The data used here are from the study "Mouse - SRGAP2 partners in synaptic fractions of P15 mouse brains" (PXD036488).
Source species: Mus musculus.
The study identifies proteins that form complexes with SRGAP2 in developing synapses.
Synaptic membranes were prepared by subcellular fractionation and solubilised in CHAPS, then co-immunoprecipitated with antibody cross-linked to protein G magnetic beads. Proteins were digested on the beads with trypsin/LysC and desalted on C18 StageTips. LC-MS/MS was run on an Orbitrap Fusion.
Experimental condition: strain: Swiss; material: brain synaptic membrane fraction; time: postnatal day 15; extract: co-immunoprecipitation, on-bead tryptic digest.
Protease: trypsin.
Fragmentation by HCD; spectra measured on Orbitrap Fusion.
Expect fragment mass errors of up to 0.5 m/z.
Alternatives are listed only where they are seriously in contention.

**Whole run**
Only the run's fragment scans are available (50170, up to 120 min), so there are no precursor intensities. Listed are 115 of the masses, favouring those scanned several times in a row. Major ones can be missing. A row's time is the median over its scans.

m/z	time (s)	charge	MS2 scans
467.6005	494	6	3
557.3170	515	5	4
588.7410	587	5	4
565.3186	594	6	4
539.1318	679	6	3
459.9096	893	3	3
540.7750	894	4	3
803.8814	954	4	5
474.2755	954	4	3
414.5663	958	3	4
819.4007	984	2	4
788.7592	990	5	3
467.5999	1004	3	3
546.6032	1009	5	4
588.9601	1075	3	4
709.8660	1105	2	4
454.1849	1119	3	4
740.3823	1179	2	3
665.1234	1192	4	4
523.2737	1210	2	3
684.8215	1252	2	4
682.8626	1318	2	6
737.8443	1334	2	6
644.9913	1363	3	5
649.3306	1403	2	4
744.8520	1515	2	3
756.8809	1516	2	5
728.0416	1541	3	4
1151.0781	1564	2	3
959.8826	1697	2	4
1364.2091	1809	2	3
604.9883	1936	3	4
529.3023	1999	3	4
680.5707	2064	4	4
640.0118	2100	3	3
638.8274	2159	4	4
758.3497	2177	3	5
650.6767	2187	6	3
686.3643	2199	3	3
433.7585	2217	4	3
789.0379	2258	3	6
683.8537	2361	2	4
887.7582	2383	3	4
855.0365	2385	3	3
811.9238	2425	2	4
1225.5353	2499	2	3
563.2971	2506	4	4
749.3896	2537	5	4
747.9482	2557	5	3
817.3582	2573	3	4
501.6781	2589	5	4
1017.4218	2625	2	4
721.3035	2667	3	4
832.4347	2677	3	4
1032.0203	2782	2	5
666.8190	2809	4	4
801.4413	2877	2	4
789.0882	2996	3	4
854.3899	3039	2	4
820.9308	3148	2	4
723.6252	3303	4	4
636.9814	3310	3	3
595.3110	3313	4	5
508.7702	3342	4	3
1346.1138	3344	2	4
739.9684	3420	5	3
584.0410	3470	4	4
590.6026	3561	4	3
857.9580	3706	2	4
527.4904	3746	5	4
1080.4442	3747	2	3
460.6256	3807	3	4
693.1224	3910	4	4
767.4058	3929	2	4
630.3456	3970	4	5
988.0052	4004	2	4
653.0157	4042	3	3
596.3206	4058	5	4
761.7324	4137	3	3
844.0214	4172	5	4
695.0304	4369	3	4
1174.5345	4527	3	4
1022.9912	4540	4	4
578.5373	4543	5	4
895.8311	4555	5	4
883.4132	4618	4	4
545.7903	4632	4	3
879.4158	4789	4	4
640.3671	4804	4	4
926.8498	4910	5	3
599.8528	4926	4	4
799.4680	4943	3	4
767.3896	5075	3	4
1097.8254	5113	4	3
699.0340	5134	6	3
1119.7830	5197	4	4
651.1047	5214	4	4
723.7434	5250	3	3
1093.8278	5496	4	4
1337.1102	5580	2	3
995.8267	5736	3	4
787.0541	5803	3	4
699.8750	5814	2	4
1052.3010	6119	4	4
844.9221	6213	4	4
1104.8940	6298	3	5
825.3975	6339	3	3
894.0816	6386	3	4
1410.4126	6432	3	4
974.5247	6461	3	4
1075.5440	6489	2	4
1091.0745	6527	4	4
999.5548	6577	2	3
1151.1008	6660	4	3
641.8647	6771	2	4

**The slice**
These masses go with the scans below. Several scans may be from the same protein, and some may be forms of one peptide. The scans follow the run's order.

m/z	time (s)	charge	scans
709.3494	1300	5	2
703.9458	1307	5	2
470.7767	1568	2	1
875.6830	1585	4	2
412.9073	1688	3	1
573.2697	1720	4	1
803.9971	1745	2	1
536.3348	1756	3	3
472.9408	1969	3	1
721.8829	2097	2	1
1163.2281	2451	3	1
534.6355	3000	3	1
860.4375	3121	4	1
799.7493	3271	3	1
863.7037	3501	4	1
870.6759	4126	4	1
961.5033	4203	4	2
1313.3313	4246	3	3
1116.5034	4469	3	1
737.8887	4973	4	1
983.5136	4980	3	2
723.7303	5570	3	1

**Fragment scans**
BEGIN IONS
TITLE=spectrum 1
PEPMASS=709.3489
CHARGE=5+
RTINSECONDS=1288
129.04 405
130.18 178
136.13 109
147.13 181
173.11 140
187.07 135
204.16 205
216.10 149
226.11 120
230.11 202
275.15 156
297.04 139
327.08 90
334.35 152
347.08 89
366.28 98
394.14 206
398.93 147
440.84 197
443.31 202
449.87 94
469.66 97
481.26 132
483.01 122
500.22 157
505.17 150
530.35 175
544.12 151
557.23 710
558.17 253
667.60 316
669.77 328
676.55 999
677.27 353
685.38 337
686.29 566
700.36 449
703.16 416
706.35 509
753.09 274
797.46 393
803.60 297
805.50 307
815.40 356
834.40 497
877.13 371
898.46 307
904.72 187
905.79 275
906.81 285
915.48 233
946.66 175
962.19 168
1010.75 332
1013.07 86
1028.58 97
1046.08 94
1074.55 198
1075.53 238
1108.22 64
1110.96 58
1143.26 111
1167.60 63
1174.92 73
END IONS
Peak annotations: y1 at 147.13; y2 at 204.16; y3 at 275.15; y5 at 443.31; y6 at 500.22; y7 at 557.23; y8 at 686.29; y10 at 915.48; y24+++ at 815.40; b2 at 129.04; b3 at 226.11; b4 at 297.04; b5 at 483.01; b18++ at 1010.75; b21++ at 1143.26; b23+++ at 834.40; b24+++ at 877.13; y2-NH3 at 187.07; y7 isotope at 558.17
Candidate sequences:
#1 AGPAWM[+15.9949]VTRNEGHEEKPLPPAQSQTQEGGPAAGK	98%

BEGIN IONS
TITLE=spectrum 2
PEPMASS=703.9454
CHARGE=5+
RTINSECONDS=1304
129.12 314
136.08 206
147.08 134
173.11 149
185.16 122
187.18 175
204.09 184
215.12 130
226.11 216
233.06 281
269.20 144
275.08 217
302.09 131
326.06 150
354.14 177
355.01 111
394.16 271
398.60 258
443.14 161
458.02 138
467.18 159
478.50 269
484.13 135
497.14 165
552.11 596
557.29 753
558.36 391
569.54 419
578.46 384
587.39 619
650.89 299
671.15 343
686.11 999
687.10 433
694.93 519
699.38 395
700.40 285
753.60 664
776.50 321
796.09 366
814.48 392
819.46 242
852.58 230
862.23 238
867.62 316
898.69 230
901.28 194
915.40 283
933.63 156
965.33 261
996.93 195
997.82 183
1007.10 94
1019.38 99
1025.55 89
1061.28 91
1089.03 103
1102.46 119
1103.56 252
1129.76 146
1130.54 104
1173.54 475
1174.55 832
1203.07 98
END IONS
Peak annotations: y1 at 147.08; y2 at 204.09; y3 at 275.08; y5 at 443.14; y7 at 557.29; y8 at 686.11; y9 at 814.48; y10 at 915.40; y18++ at 867.62; b3 at 226.11; b18++ at 996.93; b21++ at 1129.76; b21+++ at 753.60; b22+++ at 796.09; y2-NH3 at 187.18; a4 at 269.20; b2 or y1-H2O at 129.12; y11-H2O or b29+++ at 1025.55; y8 isotope at 687.10
Candidate sequences:
#1 AGPAWM[+15.9949]VTRSEGHEEKPLPPAQSQTQEGGPAAGK	90%

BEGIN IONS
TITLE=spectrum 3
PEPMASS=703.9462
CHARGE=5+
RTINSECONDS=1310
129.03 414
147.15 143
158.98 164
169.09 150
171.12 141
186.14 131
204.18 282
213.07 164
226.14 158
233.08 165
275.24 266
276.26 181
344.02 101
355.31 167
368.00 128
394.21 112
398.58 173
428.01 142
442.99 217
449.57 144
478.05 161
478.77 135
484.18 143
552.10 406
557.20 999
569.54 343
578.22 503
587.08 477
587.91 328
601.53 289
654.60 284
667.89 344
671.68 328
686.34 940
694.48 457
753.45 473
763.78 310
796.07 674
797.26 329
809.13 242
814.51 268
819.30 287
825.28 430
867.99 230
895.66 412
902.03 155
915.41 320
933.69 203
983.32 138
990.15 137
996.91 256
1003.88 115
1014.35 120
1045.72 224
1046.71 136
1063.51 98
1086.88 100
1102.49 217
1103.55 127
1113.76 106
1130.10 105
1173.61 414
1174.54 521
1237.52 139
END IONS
The same precursor as scan 2 and at about the same time. The peaks in common include that scan's b22+++, y1, y2, y3, y7, y8, y9 and y10.
Peak annotations: y1 at 147.15; y2 at 204.18; y3 at 275.24; y7 at 557.20; y8 at 686.34; y9 at 814.51; y10 at 915.41; b2 at 129.03; b3 at 226.14; b14++ at 763.78; b18++ at 996.91; b19++ at 1045.72; b22+++ at 796.07; b23++ at 1237.52; b23+++ at 825.28; y2-H2O at 186.14; b21+++ or y22+++ at 753.45; imm W at 158.98
Candidate sequences:
#1 AGPAWM[+15.9949]VTRSEGHEEKPLPPAQSQTQEGGPAAGK	98%

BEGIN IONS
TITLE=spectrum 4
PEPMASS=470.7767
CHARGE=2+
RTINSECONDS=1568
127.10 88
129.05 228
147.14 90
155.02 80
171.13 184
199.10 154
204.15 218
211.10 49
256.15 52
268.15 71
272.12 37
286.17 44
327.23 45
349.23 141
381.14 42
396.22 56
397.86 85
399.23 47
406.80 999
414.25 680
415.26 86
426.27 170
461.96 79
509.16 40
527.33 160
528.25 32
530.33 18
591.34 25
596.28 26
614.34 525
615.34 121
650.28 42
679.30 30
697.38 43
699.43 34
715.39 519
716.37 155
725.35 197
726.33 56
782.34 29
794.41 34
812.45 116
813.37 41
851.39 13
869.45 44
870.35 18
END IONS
Peak annotations: y1 at 147.14; y2 at 204.15; y4 at 414.25; y5 at 527.33; y6 at 614.34; y7 at 715.39; y8 at 812.45; y8++ at 406.80; y9 at 869.45; b2 at 129.05; b4 at 327.23; y7-H2O at 697.38; y7-H2O++ at 349.23; y8-H2O++ at 397.86; y9-H2O at 851.39; y9-H2O++ at 426.27; b6-H2O at 509.16; y4 isotope at 415.26; y5 isotope at 528.25; y6 isotope at 615.34; y7 isotope at 716.37; y8 isotope at 813.37; y9 isotope at 870.35
Candidate sequences:
#1 AGPTSLPLGK	99%

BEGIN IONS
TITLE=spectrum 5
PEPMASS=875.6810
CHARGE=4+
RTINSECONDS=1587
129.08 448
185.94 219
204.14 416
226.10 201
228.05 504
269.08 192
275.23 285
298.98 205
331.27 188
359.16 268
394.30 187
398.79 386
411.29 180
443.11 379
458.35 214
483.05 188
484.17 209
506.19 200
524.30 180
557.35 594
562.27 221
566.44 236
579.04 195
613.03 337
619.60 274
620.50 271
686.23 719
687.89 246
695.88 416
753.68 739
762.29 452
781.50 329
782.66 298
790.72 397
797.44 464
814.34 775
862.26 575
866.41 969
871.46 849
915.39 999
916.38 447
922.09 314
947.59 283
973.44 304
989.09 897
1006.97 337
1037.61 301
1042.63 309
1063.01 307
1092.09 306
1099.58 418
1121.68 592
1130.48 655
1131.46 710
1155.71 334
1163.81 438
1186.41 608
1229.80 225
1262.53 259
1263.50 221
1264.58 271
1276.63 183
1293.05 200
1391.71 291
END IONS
Relative to scan 2, the neutral mass is about 16.00 Da lighter. Recurring here: scan 2's b3, y2, y3, y5, y7, y8 and y10. Shifted by that mass, divided by the ion's charge: scan 2's b18++ to 989.09, b21++ to 1121.68, b22+++ to 790.72.
Peak annotations: y2 at 204.14; y3 at 275.23; y5 at 443.11; y7 at 557.35; y8 at 686.23; y10 at 915.39; y10++ at 458.35; y12 at 1130.48; y16++ at 762.29; b3 at 226.10; b5 at 483.05; b11 at 1186.41; b18++ at 989.09; b19++ at 1037.61; b21++ at 1121.68; b22+++ at 790.72; b24++ at 1293.05; b32+++ at 1099.58; y2-H2O at 185.94; a4 at 269.08; b2 or y1-H2O at 129.08; y9 or b8 at 814.34; precursor-H2O++++ at 871.46; y10 isotope at 916.38
Candidate sequences:
#1 AGPAWMVTRSEGHEEKPLPPAQSQTQEGGPAAGK	90%

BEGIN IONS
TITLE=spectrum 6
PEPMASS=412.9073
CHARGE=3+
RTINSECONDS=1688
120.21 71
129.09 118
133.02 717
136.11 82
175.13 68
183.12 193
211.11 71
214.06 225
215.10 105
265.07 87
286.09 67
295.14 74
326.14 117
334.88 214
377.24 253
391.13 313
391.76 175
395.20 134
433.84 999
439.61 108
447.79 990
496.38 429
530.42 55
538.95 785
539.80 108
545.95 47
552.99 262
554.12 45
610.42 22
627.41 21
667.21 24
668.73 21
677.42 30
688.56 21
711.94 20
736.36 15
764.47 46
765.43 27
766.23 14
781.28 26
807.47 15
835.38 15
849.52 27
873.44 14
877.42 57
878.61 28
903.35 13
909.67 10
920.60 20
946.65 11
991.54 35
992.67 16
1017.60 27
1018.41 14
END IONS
Peak annotations: y1 at 133.02; b2 at 286.09; b5++ at 334.88; b6 at 781.28; b6++ at 391.13; b7++ at 447.79; b8 at 991.54; b8++ at 496.38; b9++ at 552.99; b6-NH3 at 764.47; a1 at 129.09; b6-NH3 isotope at 765.43; b8 isotope at 992.67
Candidate sequences:
#1 REERPLIPLN	99%

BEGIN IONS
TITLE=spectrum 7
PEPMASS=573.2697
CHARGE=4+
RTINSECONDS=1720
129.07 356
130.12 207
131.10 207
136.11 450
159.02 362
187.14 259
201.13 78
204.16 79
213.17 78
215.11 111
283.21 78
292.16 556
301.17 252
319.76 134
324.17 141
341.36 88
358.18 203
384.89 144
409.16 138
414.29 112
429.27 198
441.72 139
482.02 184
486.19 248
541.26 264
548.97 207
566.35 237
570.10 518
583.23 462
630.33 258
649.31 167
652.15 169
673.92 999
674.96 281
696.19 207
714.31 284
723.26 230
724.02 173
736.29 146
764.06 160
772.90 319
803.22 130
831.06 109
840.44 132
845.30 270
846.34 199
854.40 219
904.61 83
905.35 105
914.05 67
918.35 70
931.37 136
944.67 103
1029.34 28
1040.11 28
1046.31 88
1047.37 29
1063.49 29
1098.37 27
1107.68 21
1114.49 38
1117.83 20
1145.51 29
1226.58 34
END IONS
Peak annotations: y2 at 204.16; y3 at 301.17; y4 at 358.18; y5 at 429.27; y5++ at 215.11; y6 at 486.19; y9 at 803.22; y10 at 918.35; y12++ at 566.35; y13++ at 630.33; y14++ at 673.92; y15++ at 723.26; y18++ at 905.35; y19+++ at 649.31; b6 at 714.31; b7 at 845.30; b14++ at 772.90; b17++ at 931.37; y1-H2O at 129.07; y2-NH3 at 187.14; y12-NH3 at 1114.49; b21-H2O++ at 1063.49; a2 at 131.10; b5++ or y7++ at 292.16; y17+++ or b15+++ at 570.10; b5 or y7 at 583.23; b6-H2O or b20+++ at 696.19; y17++ or b15++ at 854.40; imm Y at 136.11
Candidate sequences:
#1 SAWHTMMVSQGRDGYPGAGPGK	99%

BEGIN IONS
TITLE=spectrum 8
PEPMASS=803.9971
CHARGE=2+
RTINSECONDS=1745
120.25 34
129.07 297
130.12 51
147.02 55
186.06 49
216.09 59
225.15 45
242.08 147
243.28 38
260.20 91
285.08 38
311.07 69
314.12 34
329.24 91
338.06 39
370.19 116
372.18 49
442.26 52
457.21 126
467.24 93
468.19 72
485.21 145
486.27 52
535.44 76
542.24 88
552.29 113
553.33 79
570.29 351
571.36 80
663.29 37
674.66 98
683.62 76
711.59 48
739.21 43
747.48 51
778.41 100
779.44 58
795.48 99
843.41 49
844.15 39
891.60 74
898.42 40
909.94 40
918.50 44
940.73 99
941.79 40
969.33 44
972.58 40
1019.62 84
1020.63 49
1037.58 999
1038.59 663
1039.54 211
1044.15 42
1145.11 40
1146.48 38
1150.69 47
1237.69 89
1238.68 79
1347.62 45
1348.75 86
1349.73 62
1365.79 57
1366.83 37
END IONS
Peak annotations: y1 at 147.02; y2 at 260.20; y8 at 843.41; y10 at 1037.58; y11 at 1150.69; y12 at 1237.69; y13 at 1365.79; b2 at 242.08; b3 at 370.19; b4 at 457.21; b5 at 570.29; y1-H2O at 129.07; y4-H2O at 485.21; y10-H2O at 1019.62; y13-NH3 at 1348.75; b2-NH3 at 225.15; b5-H2O at 552.29; a5 at 542.24; b5 isotope at 571.36; y10 isotope at 1038.59; y12 isotope at 1238.68; y13-NH3 isotope at 1349.73; y13 isotope at 1366.83
Candidate sequences:
#1 LKQSLPPGLAVKDLK	99%

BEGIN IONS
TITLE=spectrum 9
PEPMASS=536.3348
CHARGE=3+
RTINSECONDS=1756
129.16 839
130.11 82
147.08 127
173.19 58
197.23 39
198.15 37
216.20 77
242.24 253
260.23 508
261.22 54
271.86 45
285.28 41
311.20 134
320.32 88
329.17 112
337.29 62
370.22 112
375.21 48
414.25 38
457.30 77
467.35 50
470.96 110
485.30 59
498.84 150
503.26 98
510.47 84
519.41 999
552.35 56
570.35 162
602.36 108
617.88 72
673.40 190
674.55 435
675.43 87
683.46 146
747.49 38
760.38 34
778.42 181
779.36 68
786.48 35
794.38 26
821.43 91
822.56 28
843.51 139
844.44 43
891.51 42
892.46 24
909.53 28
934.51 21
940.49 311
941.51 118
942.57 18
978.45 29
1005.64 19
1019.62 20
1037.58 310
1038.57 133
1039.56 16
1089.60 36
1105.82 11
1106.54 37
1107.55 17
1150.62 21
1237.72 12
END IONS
The same neutral mass as scan 8, at another charge and at about the same time. The peaks in common include that scan's b4, b5, y1, y2, y8, y10, y11 and y12.
Peak annotations: y1 at 147.08; y2 at 260.23; y3 at 375.21; y4 at 503.26; y5 at 602.36; y6 at 673.40; y6++ at 337.29; y7 at 786.48; y8 at 843.51; y9 at 940.49; y9++ at 470.96; y10 at 1037.58; y10++ at 519.41; y11 at 1150.62; y12 at 1237.72; y13++ at 683.46; y14+++ at 498.84; b2 at 242.24; b3 at 370.22; b4 at 457.30; b5 at 570.35; b8 at 821.43; b9 at 934.51; b10 at 1005.64; b13++ at 674.55; y1-H2O at 129.16; y4-H2O at 485.30; y10-H2O++ at 510.47; b5-H2O at 552.35; b8 isotope at 822.56; y8 isotope at 844.44; y9 isotope at 941.51; y10 isotope at 1038.57
Candidate sequences:
#1 LKQSLPPGLAVKDLK	99%

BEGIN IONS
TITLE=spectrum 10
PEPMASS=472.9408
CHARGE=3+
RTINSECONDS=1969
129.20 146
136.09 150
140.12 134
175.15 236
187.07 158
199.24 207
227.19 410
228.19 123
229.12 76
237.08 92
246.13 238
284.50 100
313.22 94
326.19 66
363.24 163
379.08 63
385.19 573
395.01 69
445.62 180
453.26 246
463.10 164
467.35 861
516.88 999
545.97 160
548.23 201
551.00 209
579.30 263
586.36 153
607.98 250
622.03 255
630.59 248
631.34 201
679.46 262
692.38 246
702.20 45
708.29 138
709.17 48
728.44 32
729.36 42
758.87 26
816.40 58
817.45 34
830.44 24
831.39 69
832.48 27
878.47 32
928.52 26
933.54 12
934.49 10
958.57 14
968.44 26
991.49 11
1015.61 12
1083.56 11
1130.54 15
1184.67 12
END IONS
Peak annotations: y1 at 175.15; y5 at 579.30; y6 at 692.38; y9++ at 516.88; b2++ at 136.09; b3 at 385.19; b6++ at 363.24; b10++ at 548.23; y7-H2O at 830.44; y7-NH3 at 831.39; y8-NH3 at 928.52; b8-NH3 at 878.47; a1 at 129.20; b11++ or y11-H2O++ at 622.03; precursor-H2O+++ at 467.35; y7-NH3 isotope at 832.48
Candidate sequences:
#1 RLDSPRLGLSFR	99%

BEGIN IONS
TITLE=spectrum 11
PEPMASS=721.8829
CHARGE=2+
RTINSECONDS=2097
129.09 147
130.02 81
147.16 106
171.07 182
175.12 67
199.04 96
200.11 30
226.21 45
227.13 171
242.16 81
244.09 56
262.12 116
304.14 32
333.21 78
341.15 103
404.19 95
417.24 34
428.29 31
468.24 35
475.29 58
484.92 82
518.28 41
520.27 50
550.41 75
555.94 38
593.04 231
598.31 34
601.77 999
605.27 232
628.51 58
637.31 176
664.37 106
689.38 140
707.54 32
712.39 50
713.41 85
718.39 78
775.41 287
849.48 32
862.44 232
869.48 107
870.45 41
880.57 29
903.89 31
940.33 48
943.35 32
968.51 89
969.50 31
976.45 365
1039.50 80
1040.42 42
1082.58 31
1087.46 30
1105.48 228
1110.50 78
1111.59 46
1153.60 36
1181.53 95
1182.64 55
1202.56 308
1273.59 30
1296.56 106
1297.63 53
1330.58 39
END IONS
Peak annotations: y1 at 147.16; y2 at 244.09; y3 at 341.15; y4 at 428.29; y5 at 484.92; y6 at 598.31; y1-H2O at 129.09; y2-H2O at 226.21; y2-NH3 at 227.13; y5-NH3 at 468.24; y12-NH3 at 1296.56; b8-NH3 at 940.33; b11-NH3 at 1181.53; b11-NH3 isotope at 1182.64; y12-NH3 isotope at 1297.63
Candidate sequences:
#1 QAMKDRNLGSPPK via the M+1 peak	90%

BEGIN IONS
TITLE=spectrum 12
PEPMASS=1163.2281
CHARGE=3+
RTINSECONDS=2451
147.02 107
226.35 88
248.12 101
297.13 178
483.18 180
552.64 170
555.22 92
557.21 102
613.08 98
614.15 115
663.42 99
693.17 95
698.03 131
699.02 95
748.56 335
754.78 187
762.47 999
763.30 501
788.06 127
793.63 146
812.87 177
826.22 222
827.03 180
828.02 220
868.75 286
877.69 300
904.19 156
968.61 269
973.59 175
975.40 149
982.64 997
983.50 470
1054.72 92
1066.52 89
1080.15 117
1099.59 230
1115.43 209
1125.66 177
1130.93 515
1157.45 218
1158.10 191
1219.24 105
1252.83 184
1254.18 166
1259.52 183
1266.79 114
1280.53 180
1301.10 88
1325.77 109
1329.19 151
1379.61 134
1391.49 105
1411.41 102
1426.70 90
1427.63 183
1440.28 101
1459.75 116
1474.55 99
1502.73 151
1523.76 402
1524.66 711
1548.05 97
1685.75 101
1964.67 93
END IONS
Peak annotations: y1 at 147.02; y7 at 557.21; y15 at 1426.70; y25++ at 1259.52; y29++ at 1502.73; b4 at 297.13; b5 at 483.18; b6 at 614.15; b13++ at 698.03; b16++ at 877.69; b14++ or y16++ at 762.47; b18-H2O++ or y20-H2O++ at 973.59; y20++ or b18++ at 982.64; y22++ or b21++ at 1115.43; y16 or b14 at 1523.76
Candidate sequences:
#1 AGPAWMVTRTEGHEETPLPPAQSQTQEGGPAAGK via the M+1 peak	40%

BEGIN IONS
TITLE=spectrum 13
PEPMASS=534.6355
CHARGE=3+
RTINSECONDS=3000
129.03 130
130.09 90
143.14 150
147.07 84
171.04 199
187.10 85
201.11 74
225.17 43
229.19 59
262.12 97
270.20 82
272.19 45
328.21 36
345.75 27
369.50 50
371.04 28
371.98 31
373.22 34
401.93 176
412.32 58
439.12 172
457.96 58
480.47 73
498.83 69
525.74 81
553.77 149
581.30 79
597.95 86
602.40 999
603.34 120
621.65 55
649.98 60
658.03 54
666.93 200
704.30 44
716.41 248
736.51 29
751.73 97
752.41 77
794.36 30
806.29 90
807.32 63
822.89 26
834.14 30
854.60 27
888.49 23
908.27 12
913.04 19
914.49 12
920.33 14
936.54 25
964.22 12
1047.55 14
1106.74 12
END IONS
Peak annotations: y2 at 272.19; y7++ at 412.32; y9++ at 553.77; y10++ at 602.40; y10+++ at 401.93; y11++ at 666.93; y12++ at 716.41; y13++ at 751.73; b2 at 171.04; b3 at 270.20; a2 at 143.14; b8++ or y11-H2O+++ at 439.12
Candidate sequences:
#1 VAVEPPWPLNRAPR	99%

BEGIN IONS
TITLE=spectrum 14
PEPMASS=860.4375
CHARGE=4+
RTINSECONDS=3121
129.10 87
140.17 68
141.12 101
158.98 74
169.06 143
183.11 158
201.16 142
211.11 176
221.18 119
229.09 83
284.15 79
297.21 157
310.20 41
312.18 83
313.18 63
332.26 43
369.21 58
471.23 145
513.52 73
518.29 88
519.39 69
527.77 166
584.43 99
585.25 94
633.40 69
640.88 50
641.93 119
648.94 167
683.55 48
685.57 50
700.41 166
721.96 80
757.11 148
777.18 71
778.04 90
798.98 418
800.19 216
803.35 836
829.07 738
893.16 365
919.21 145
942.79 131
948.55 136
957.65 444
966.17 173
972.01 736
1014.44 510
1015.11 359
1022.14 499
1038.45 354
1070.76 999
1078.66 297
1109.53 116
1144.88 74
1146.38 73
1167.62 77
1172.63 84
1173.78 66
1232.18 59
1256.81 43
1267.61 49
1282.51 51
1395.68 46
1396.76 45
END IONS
Peak annotations: y4 at 518.29; y5 at 633.40; y12++ at 700.41; y15++ at 829.07; y16++ at 893.16; y17++ at 957.65; y18++ at 1022.14; y19++ at 1078.66; y22++ at 1256.81; y24+++ at 919.21; y26+++ at 972.01; y27+++ at 1014.44; y29+++ at 1070.76; b2 at 229.09; b7 at 683.55; b12++ at 641.93; b13 at 1395.68; y17-H2O++ at 948.55; b2-H2O at 211.11; a2 at 201.16; a4 at 369.21; y13++ or y20+++ at 757.11; y28+++ or b10-NH3 at 1038.45; b13 isotope at 1396.76
Candidate sequences:
#1 LDPAQSASRENLLEEQGSIALRQGQIDNQTR via the M+1 peak	80%

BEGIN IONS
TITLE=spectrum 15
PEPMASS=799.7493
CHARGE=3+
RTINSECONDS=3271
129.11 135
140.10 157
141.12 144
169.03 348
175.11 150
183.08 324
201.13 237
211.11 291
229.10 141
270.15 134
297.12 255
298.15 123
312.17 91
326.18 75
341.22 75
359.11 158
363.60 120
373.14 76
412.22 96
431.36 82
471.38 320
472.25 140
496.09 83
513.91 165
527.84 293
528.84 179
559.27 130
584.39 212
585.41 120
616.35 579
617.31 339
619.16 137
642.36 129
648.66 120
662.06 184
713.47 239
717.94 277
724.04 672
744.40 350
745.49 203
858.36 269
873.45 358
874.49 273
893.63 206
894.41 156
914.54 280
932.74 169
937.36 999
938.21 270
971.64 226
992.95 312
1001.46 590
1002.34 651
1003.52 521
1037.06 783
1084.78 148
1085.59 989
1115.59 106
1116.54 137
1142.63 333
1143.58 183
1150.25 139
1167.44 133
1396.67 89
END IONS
Peak annotations: y1 at 175.11; y3 at 359.11; y5 at 559.27; y6 at 616.35; y7 at 744.40; y7++ at 373.14; y8 at 873.45; y9 at 1002.34; y10 at 1115.59; y15++ at 858.36; y16++ at 893.63; y17++ at 937.36; y18++ at 1001.46; y20+++ at 724.04; y21++ at 1142.63; b2 at 229.10; b3 at 326.18; y2-H2O at 270.15; y3-H2O at 341.22; b2-H2O at 211.11; a2 at 201.13; y7 isotope at 745.49; y9 isotope at 1003.52
Candidate sequences:
#1 LDPAQSASRENLLEEQGSIALR	99%

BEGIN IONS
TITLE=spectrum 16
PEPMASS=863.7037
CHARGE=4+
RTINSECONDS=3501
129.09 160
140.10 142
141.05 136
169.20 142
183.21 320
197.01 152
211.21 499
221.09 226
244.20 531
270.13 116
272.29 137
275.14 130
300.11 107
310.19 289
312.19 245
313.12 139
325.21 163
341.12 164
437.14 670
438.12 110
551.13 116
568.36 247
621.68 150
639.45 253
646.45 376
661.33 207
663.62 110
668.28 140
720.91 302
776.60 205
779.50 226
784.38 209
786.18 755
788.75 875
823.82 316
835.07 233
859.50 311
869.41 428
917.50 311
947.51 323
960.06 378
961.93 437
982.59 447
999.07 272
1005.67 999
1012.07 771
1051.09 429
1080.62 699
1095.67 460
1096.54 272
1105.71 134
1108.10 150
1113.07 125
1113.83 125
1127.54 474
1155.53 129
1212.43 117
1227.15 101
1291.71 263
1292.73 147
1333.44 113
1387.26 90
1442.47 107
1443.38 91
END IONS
Peak annotations: y2 at 244.20; y5 at 568.36; y6 at 639.45; y8 at 869.41; y9 at 982.59; y10 at 1095.67; y12++ at 646.45; y14++ at 779.50; y25+++ at 960.06; y26+++ at 1005.67; b2 at 300.11; b3 at 437.14; b15++ at 947.51; b16++ at 1012.07; b17++ at 1080.62; b17+++ at 720.91; b19+++ at 786.18; b20+++ at 823.82; b24++ at 1442.47; b24+++ at 961.93; y1-H2O at 129.09; y3-NH3 at 341.12; b22-H2O++ at 1333.44; a2 at 272.29; y12 or b21++ at 1291.71; b3 isotope at 438.12; y10 isotope at 1096.54
Candidate sequences:
#1 IWHHTFYNELRVAPEEHPVLLTEAPLNPK via the M+1 peak	85%

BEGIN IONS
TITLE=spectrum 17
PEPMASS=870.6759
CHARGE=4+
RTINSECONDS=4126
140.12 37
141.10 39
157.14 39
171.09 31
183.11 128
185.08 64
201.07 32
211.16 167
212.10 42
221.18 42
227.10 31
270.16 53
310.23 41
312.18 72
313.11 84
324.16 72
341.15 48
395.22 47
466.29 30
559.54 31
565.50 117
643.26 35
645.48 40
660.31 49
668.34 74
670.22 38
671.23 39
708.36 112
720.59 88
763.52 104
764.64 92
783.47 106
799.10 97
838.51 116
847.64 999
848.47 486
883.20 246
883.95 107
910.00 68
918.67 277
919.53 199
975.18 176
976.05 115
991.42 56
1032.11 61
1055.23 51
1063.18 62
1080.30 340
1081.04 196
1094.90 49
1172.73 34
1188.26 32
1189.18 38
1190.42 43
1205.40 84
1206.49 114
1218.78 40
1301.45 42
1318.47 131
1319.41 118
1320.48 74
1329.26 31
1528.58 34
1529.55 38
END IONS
Peak annotations: y14++ at 763.52; y15++ at 799.10; y16++ at 847.64; y17++ at 883.20; y18++ at 918.67; y19++ at 975.18; y21++ at 1080.30; y21+++ at 720.59; y23++ at 1188.26; b2 at 185.08; b3 at 313.11; b12-NH3 at 1190.42
Candidate sequences:
#1 AIQAGCSQDDDCLPLLAAPASVSGRPGSSFNFRK via the M+1 peak	75%
#2 AIQAGCSQDDDCLPLLAAPASVSGRPGSSFN[+0.9840]FRK	10%

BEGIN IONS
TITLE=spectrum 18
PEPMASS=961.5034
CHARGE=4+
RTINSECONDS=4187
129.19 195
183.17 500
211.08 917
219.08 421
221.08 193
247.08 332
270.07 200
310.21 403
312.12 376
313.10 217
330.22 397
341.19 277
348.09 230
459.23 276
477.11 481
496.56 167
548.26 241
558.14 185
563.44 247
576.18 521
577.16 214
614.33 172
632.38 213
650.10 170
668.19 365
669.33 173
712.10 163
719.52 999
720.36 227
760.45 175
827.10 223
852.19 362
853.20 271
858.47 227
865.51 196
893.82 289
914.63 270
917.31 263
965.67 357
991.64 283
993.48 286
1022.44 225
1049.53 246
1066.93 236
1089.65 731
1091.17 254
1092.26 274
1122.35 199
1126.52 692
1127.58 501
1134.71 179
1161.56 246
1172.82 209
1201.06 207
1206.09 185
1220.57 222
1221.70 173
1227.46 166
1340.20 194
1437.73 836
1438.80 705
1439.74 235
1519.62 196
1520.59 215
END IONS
Peak annotations: y18+++ at 668.19; y29++ at 1520.59; b3 at 330.22; b4 at 459.23; b10 at 1126.52; b24++ at 1220.57; b3-H2O at 312.12; b10 isotope at 1127.58
Candidate sequences:
#1 EEAEEGRPEVPGASSTLVAPVSVFMLKVQVNDIVSR via the M+3 peak	40%

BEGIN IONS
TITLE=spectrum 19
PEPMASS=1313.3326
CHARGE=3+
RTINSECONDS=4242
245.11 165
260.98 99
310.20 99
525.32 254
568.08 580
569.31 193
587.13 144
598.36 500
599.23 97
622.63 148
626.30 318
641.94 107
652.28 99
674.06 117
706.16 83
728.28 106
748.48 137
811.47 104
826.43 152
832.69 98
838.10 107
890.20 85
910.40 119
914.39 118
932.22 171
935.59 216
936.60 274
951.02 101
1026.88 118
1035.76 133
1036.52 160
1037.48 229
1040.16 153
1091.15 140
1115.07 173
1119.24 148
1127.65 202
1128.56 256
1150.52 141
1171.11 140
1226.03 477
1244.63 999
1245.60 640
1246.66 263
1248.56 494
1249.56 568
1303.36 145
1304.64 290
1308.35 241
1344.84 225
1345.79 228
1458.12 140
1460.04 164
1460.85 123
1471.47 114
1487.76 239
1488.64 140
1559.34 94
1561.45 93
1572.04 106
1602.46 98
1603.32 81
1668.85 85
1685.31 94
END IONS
Peak annotations: y5 at 525.32; y6 at 626.30; y9 at 935.59; y10 at 1036.52; y12 at 1248.56; y18++ at 932.22; y22++ at 1128.56; b12++ at 652.28; b14 at 1487.76; b17++ at 890.20; b20++ at 1037.48; b26++ at 1344.84; y26-H2O++ at 1308.35; b22-H2O++ at 1150.52; b14 isotope at 1488.64
Candidate sequences:
#1 IPQEPRPSPEGDPSPPPPPTPM[+15.9949]SALVPDTPPDTPPALK via the M+2 peak	90%

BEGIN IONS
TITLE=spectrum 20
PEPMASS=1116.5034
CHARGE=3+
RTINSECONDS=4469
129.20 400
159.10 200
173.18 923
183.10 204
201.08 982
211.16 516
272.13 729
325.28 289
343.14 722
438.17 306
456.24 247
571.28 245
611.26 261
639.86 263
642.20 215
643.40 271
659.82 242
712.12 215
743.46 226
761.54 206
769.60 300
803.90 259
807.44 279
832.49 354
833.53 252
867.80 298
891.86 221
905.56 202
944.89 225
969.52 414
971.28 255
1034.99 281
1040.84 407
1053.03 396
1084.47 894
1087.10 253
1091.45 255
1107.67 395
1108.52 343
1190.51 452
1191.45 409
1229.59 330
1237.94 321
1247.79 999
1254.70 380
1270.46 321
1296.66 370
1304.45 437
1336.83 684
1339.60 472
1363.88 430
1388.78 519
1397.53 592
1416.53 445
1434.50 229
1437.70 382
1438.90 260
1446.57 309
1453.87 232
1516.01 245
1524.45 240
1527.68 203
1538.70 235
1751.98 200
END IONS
Peak annotations: y9 at 1229.59; y12 at 1538.70; y16+++ at 659.82; y17++ at 1053.03; b4 at 325.28; b26++ at 1397.53; y1-H2O at 129.20; b26-H2O++ at 1388.78; imm W at 159.10
Candidate sequences:
#1 LGPGPAHPSHMASQM[+15.9949]PPPDHGDWTFEEQFK via the M+3 peak	15%
#2 LGPGPAHPSHM[+15.9949]ASQMPPPDHGDWTFEEQFK via the M+3 peak	15%
#3 TSSDDESEEDEDDLLQRTGNFISTSTSLPR via the M+3 peak	15%

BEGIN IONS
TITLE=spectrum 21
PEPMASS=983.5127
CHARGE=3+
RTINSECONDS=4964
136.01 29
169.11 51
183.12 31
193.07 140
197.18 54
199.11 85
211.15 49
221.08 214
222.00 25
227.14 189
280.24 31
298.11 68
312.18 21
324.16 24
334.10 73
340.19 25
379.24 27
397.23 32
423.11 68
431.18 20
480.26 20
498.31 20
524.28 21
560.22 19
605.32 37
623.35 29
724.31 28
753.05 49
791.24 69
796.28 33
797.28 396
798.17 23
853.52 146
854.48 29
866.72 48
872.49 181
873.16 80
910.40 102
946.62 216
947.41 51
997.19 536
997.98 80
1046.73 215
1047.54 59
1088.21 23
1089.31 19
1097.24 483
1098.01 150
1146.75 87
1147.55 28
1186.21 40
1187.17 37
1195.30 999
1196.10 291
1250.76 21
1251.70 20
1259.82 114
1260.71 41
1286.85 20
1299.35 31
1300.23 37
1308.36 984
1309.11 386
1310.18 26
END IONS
Peak annotations: y5 at 605.32; y13++ at 724.31; y14++ at 753.05; y16++ at 853.52; y17++ at 946.62; y18++ at 997.19; y19++ at 1046.73; y20++ at 1097.24; y21++ at 1146.75; y22++ at 1195.30; y22+++ at 797.28; y23++ at 1259.82; y24++ at 1308.36; y24+++ at 872.49; y25+++ at 910.40; b2 at 221.08; b3 at 334.10; b4 at 431.18; b5 at 560.22; y22-H2O++ at 1186.21; y23-H2O++ at 1250.76; a2 at 193.07; imm Y at 136.01
Candidate sequences:
#1 GYLPEPVTVTWNSGTLTNGVRTFPSVR	99%

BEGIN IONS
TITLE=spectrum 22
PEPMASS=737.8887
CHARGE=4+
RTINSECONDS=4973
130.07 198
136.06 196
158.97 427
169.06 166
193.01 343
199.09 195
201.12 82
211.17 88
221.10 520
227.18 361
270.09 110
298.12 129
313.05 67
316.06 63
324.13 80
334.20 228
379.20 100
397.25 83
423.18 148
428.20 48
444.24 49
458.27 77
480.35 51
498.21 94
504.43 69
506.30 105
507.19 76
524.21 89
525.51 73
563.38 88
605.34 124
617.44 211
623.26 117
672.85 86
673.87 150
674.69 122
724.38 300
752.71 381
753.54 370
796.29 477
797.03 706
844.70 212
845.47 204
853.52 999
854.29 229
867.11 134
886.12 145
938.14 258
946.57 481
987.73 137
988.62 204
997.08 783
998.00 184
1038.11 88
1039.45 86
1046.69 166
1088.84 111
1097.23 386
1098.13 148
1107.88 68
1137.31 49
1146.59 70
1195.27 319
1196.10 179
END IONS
Same neutral mass as scan 21, in a different charge state and at about the same time. The peaks in common include scan 21's y14++, y16++, y17++, y18++, y19++, y20++, y21++ and y22++.
Peak annotations: y4 at 458.27; y5 at 605.34; y11++ at 617.44; y12++ at 673.87; y13++ at 724.38; y14++ at 752.71; y15++ at 796.29; y16++ at 853.52; y17++ at 946.57; y18++ at 997.08; y19++ at 1046.69; y20++ at 1097.23; y21++ at 1146.59; y22++ at 1195.27; b2 at 221.10; b3 at 334.20; b3-H2O at 316.06; b10-H2O at 1039.45; a2 at 193.01; imm Y at 136.06; imm W at 158.97
Candidate sequences:
#1 GYLPEPVTVTWNSGTLTNGVRTFPSVR	99%

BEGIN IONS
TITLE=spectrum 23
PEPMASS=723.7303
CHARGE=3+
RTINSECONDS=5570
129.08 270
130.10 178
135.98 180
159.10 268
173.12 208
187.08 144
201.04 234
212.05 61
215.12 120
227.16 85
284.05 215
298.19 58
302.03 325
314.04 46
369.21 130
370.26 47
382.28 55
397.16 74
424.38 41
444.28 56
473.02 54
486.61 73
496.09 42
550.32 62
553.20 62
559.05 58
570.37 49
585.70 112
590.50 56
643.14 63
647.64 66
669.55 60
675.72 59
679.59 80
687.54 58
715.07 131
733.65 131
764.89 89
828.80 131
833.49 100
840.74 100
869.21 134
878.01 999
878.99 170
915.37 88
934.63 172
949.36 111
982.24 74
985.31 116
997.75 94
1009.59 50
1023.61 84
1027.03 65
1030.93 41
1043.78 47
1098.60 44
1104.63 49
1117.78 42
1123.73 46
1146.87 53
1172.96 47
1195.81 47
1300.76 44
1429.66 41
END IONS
Peak annotations: y12 at 1300.76; y13 at 1429.66; y14++ at 764.89; y16++ at 878.01; y16+++ at 585.70; y17++ at 934.63; y18++ at 985.31; b2 at 201.04; b3 at 302.03; y1-H2O at 129.08; b3-H2O at 284.05; b4-H2O at 397.16; a2 at 173.12
Candidate sequences:
#1 AETLPEVEAELSQRIAALTK	90%

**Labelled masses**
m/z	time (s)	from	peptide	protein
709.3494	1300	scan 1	AGPAWM[+15.9949]VTRNEGHEEKPLPPAQSQTQEGGPAAGK	Map6
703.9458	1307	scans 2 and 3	AGPAWM[+15.9949]VTRSEGHEEKPLPPAQSQTQEGGPAAGK	Map6
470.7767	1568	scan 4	AGPTSLPLGK	Bcas1
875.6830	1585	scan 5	AGPAWMVTRSEGHEEKPLPPAQSQTQEGGPAAGK	Map6
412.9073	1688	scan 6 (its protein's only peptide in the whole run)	REERPLIPLN	Fam171b (rests on one peptide)
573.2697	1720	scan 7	SAWHTMMVSQGRDGYPGAGPGK	Dlgap3
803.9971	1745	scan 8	LKQSLPPGLAVKDLK	Rpl38
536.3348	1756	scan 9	LKQSLPPGLAVKDLK	Rpl38
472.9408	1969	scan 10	RLDSPRLGLSFR	Bcas1
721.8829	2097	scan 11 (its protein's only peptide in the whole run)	QAMKDRNLGSPPK via the M+1 peak	Bltp3b (rests on one peptide)
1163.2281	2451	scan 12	AGPAWMVTRTEGHEETPLPPAQSQTQEGGPAAGK via the M+1 peak (only a guess)	Map6, if the peptide is right
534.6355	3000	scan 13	VAVEPPWPLNRAPR	Atat1
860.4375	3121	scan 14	LDPAQSASRENLLEEQGSIALRQGQIDNQTR via the M+1 peak (uncertain)	Sptan1, if the peptide is right
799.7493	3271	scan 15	LDPAQSASRENLLEEQGSIALR	Sptan1
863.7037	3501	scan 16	IWHHTFYNELRVAPEEHPVLLTEAPLNPK via the M+1 peak	Actg1 (or a close relative)
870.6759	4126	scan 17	AIQAGCSQDDDCLPLLAAPASVSGRPGSSFNFRK via the M+1 peak (uncertain)	Dlgap3
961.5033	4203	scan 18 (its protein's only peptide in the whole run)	EEAEEGRPEVPGASSTLVAPVSVFMLKVQVNDIVSR via the M+3 peak (only a guess)	Fam171b, if the peptide is right (rests on one peptide)
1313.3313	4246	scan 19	IPQEPRPSPEGDPSPPPPPTPM[+15.9949]SALVPDTPPDTPPALK via the M+2 peak	Map7d1
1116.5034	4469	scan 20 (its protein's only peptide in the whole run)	LGPGPAHPSHMASQM[+15.9949]PPPDHGDWTFEEQFK via the M+3 peak (only a guess)	Arid3a, if the peptide is right (rests on one peptide)
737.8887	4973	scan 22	GYLPEPVTVTWNSGTLTNGVRTFPSVR	-
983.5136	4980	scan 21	GYLPEPVTVTWNSGTLTNGVRTFPSVR	-
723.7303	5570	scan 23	AETLPEVEAELSQRIAALTK	Ppfia4

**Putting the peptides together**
- Scans 1, 2, 3 and 5: 2 peptides of Microtubule-associated protein 6 (Map6, Q7TSJ2). These scans cover residues 239-272 and 285-318 of its 906 residues. Scan 12 may belong here too.
- Scans 4 and 10: 2 peptides of Breast carcinoma-amplified sequence 1 homolog (Bcas1, Q80YN3). These scans cover residues 338-349 and 410-419 of its 633 residues.
- Scans 7 and 17: 2 peptides of Disks large-associated protein 3 (Dlgap3, Q6PFD5). These scans cover residues 328-349 and 504-537 of its 977 residues.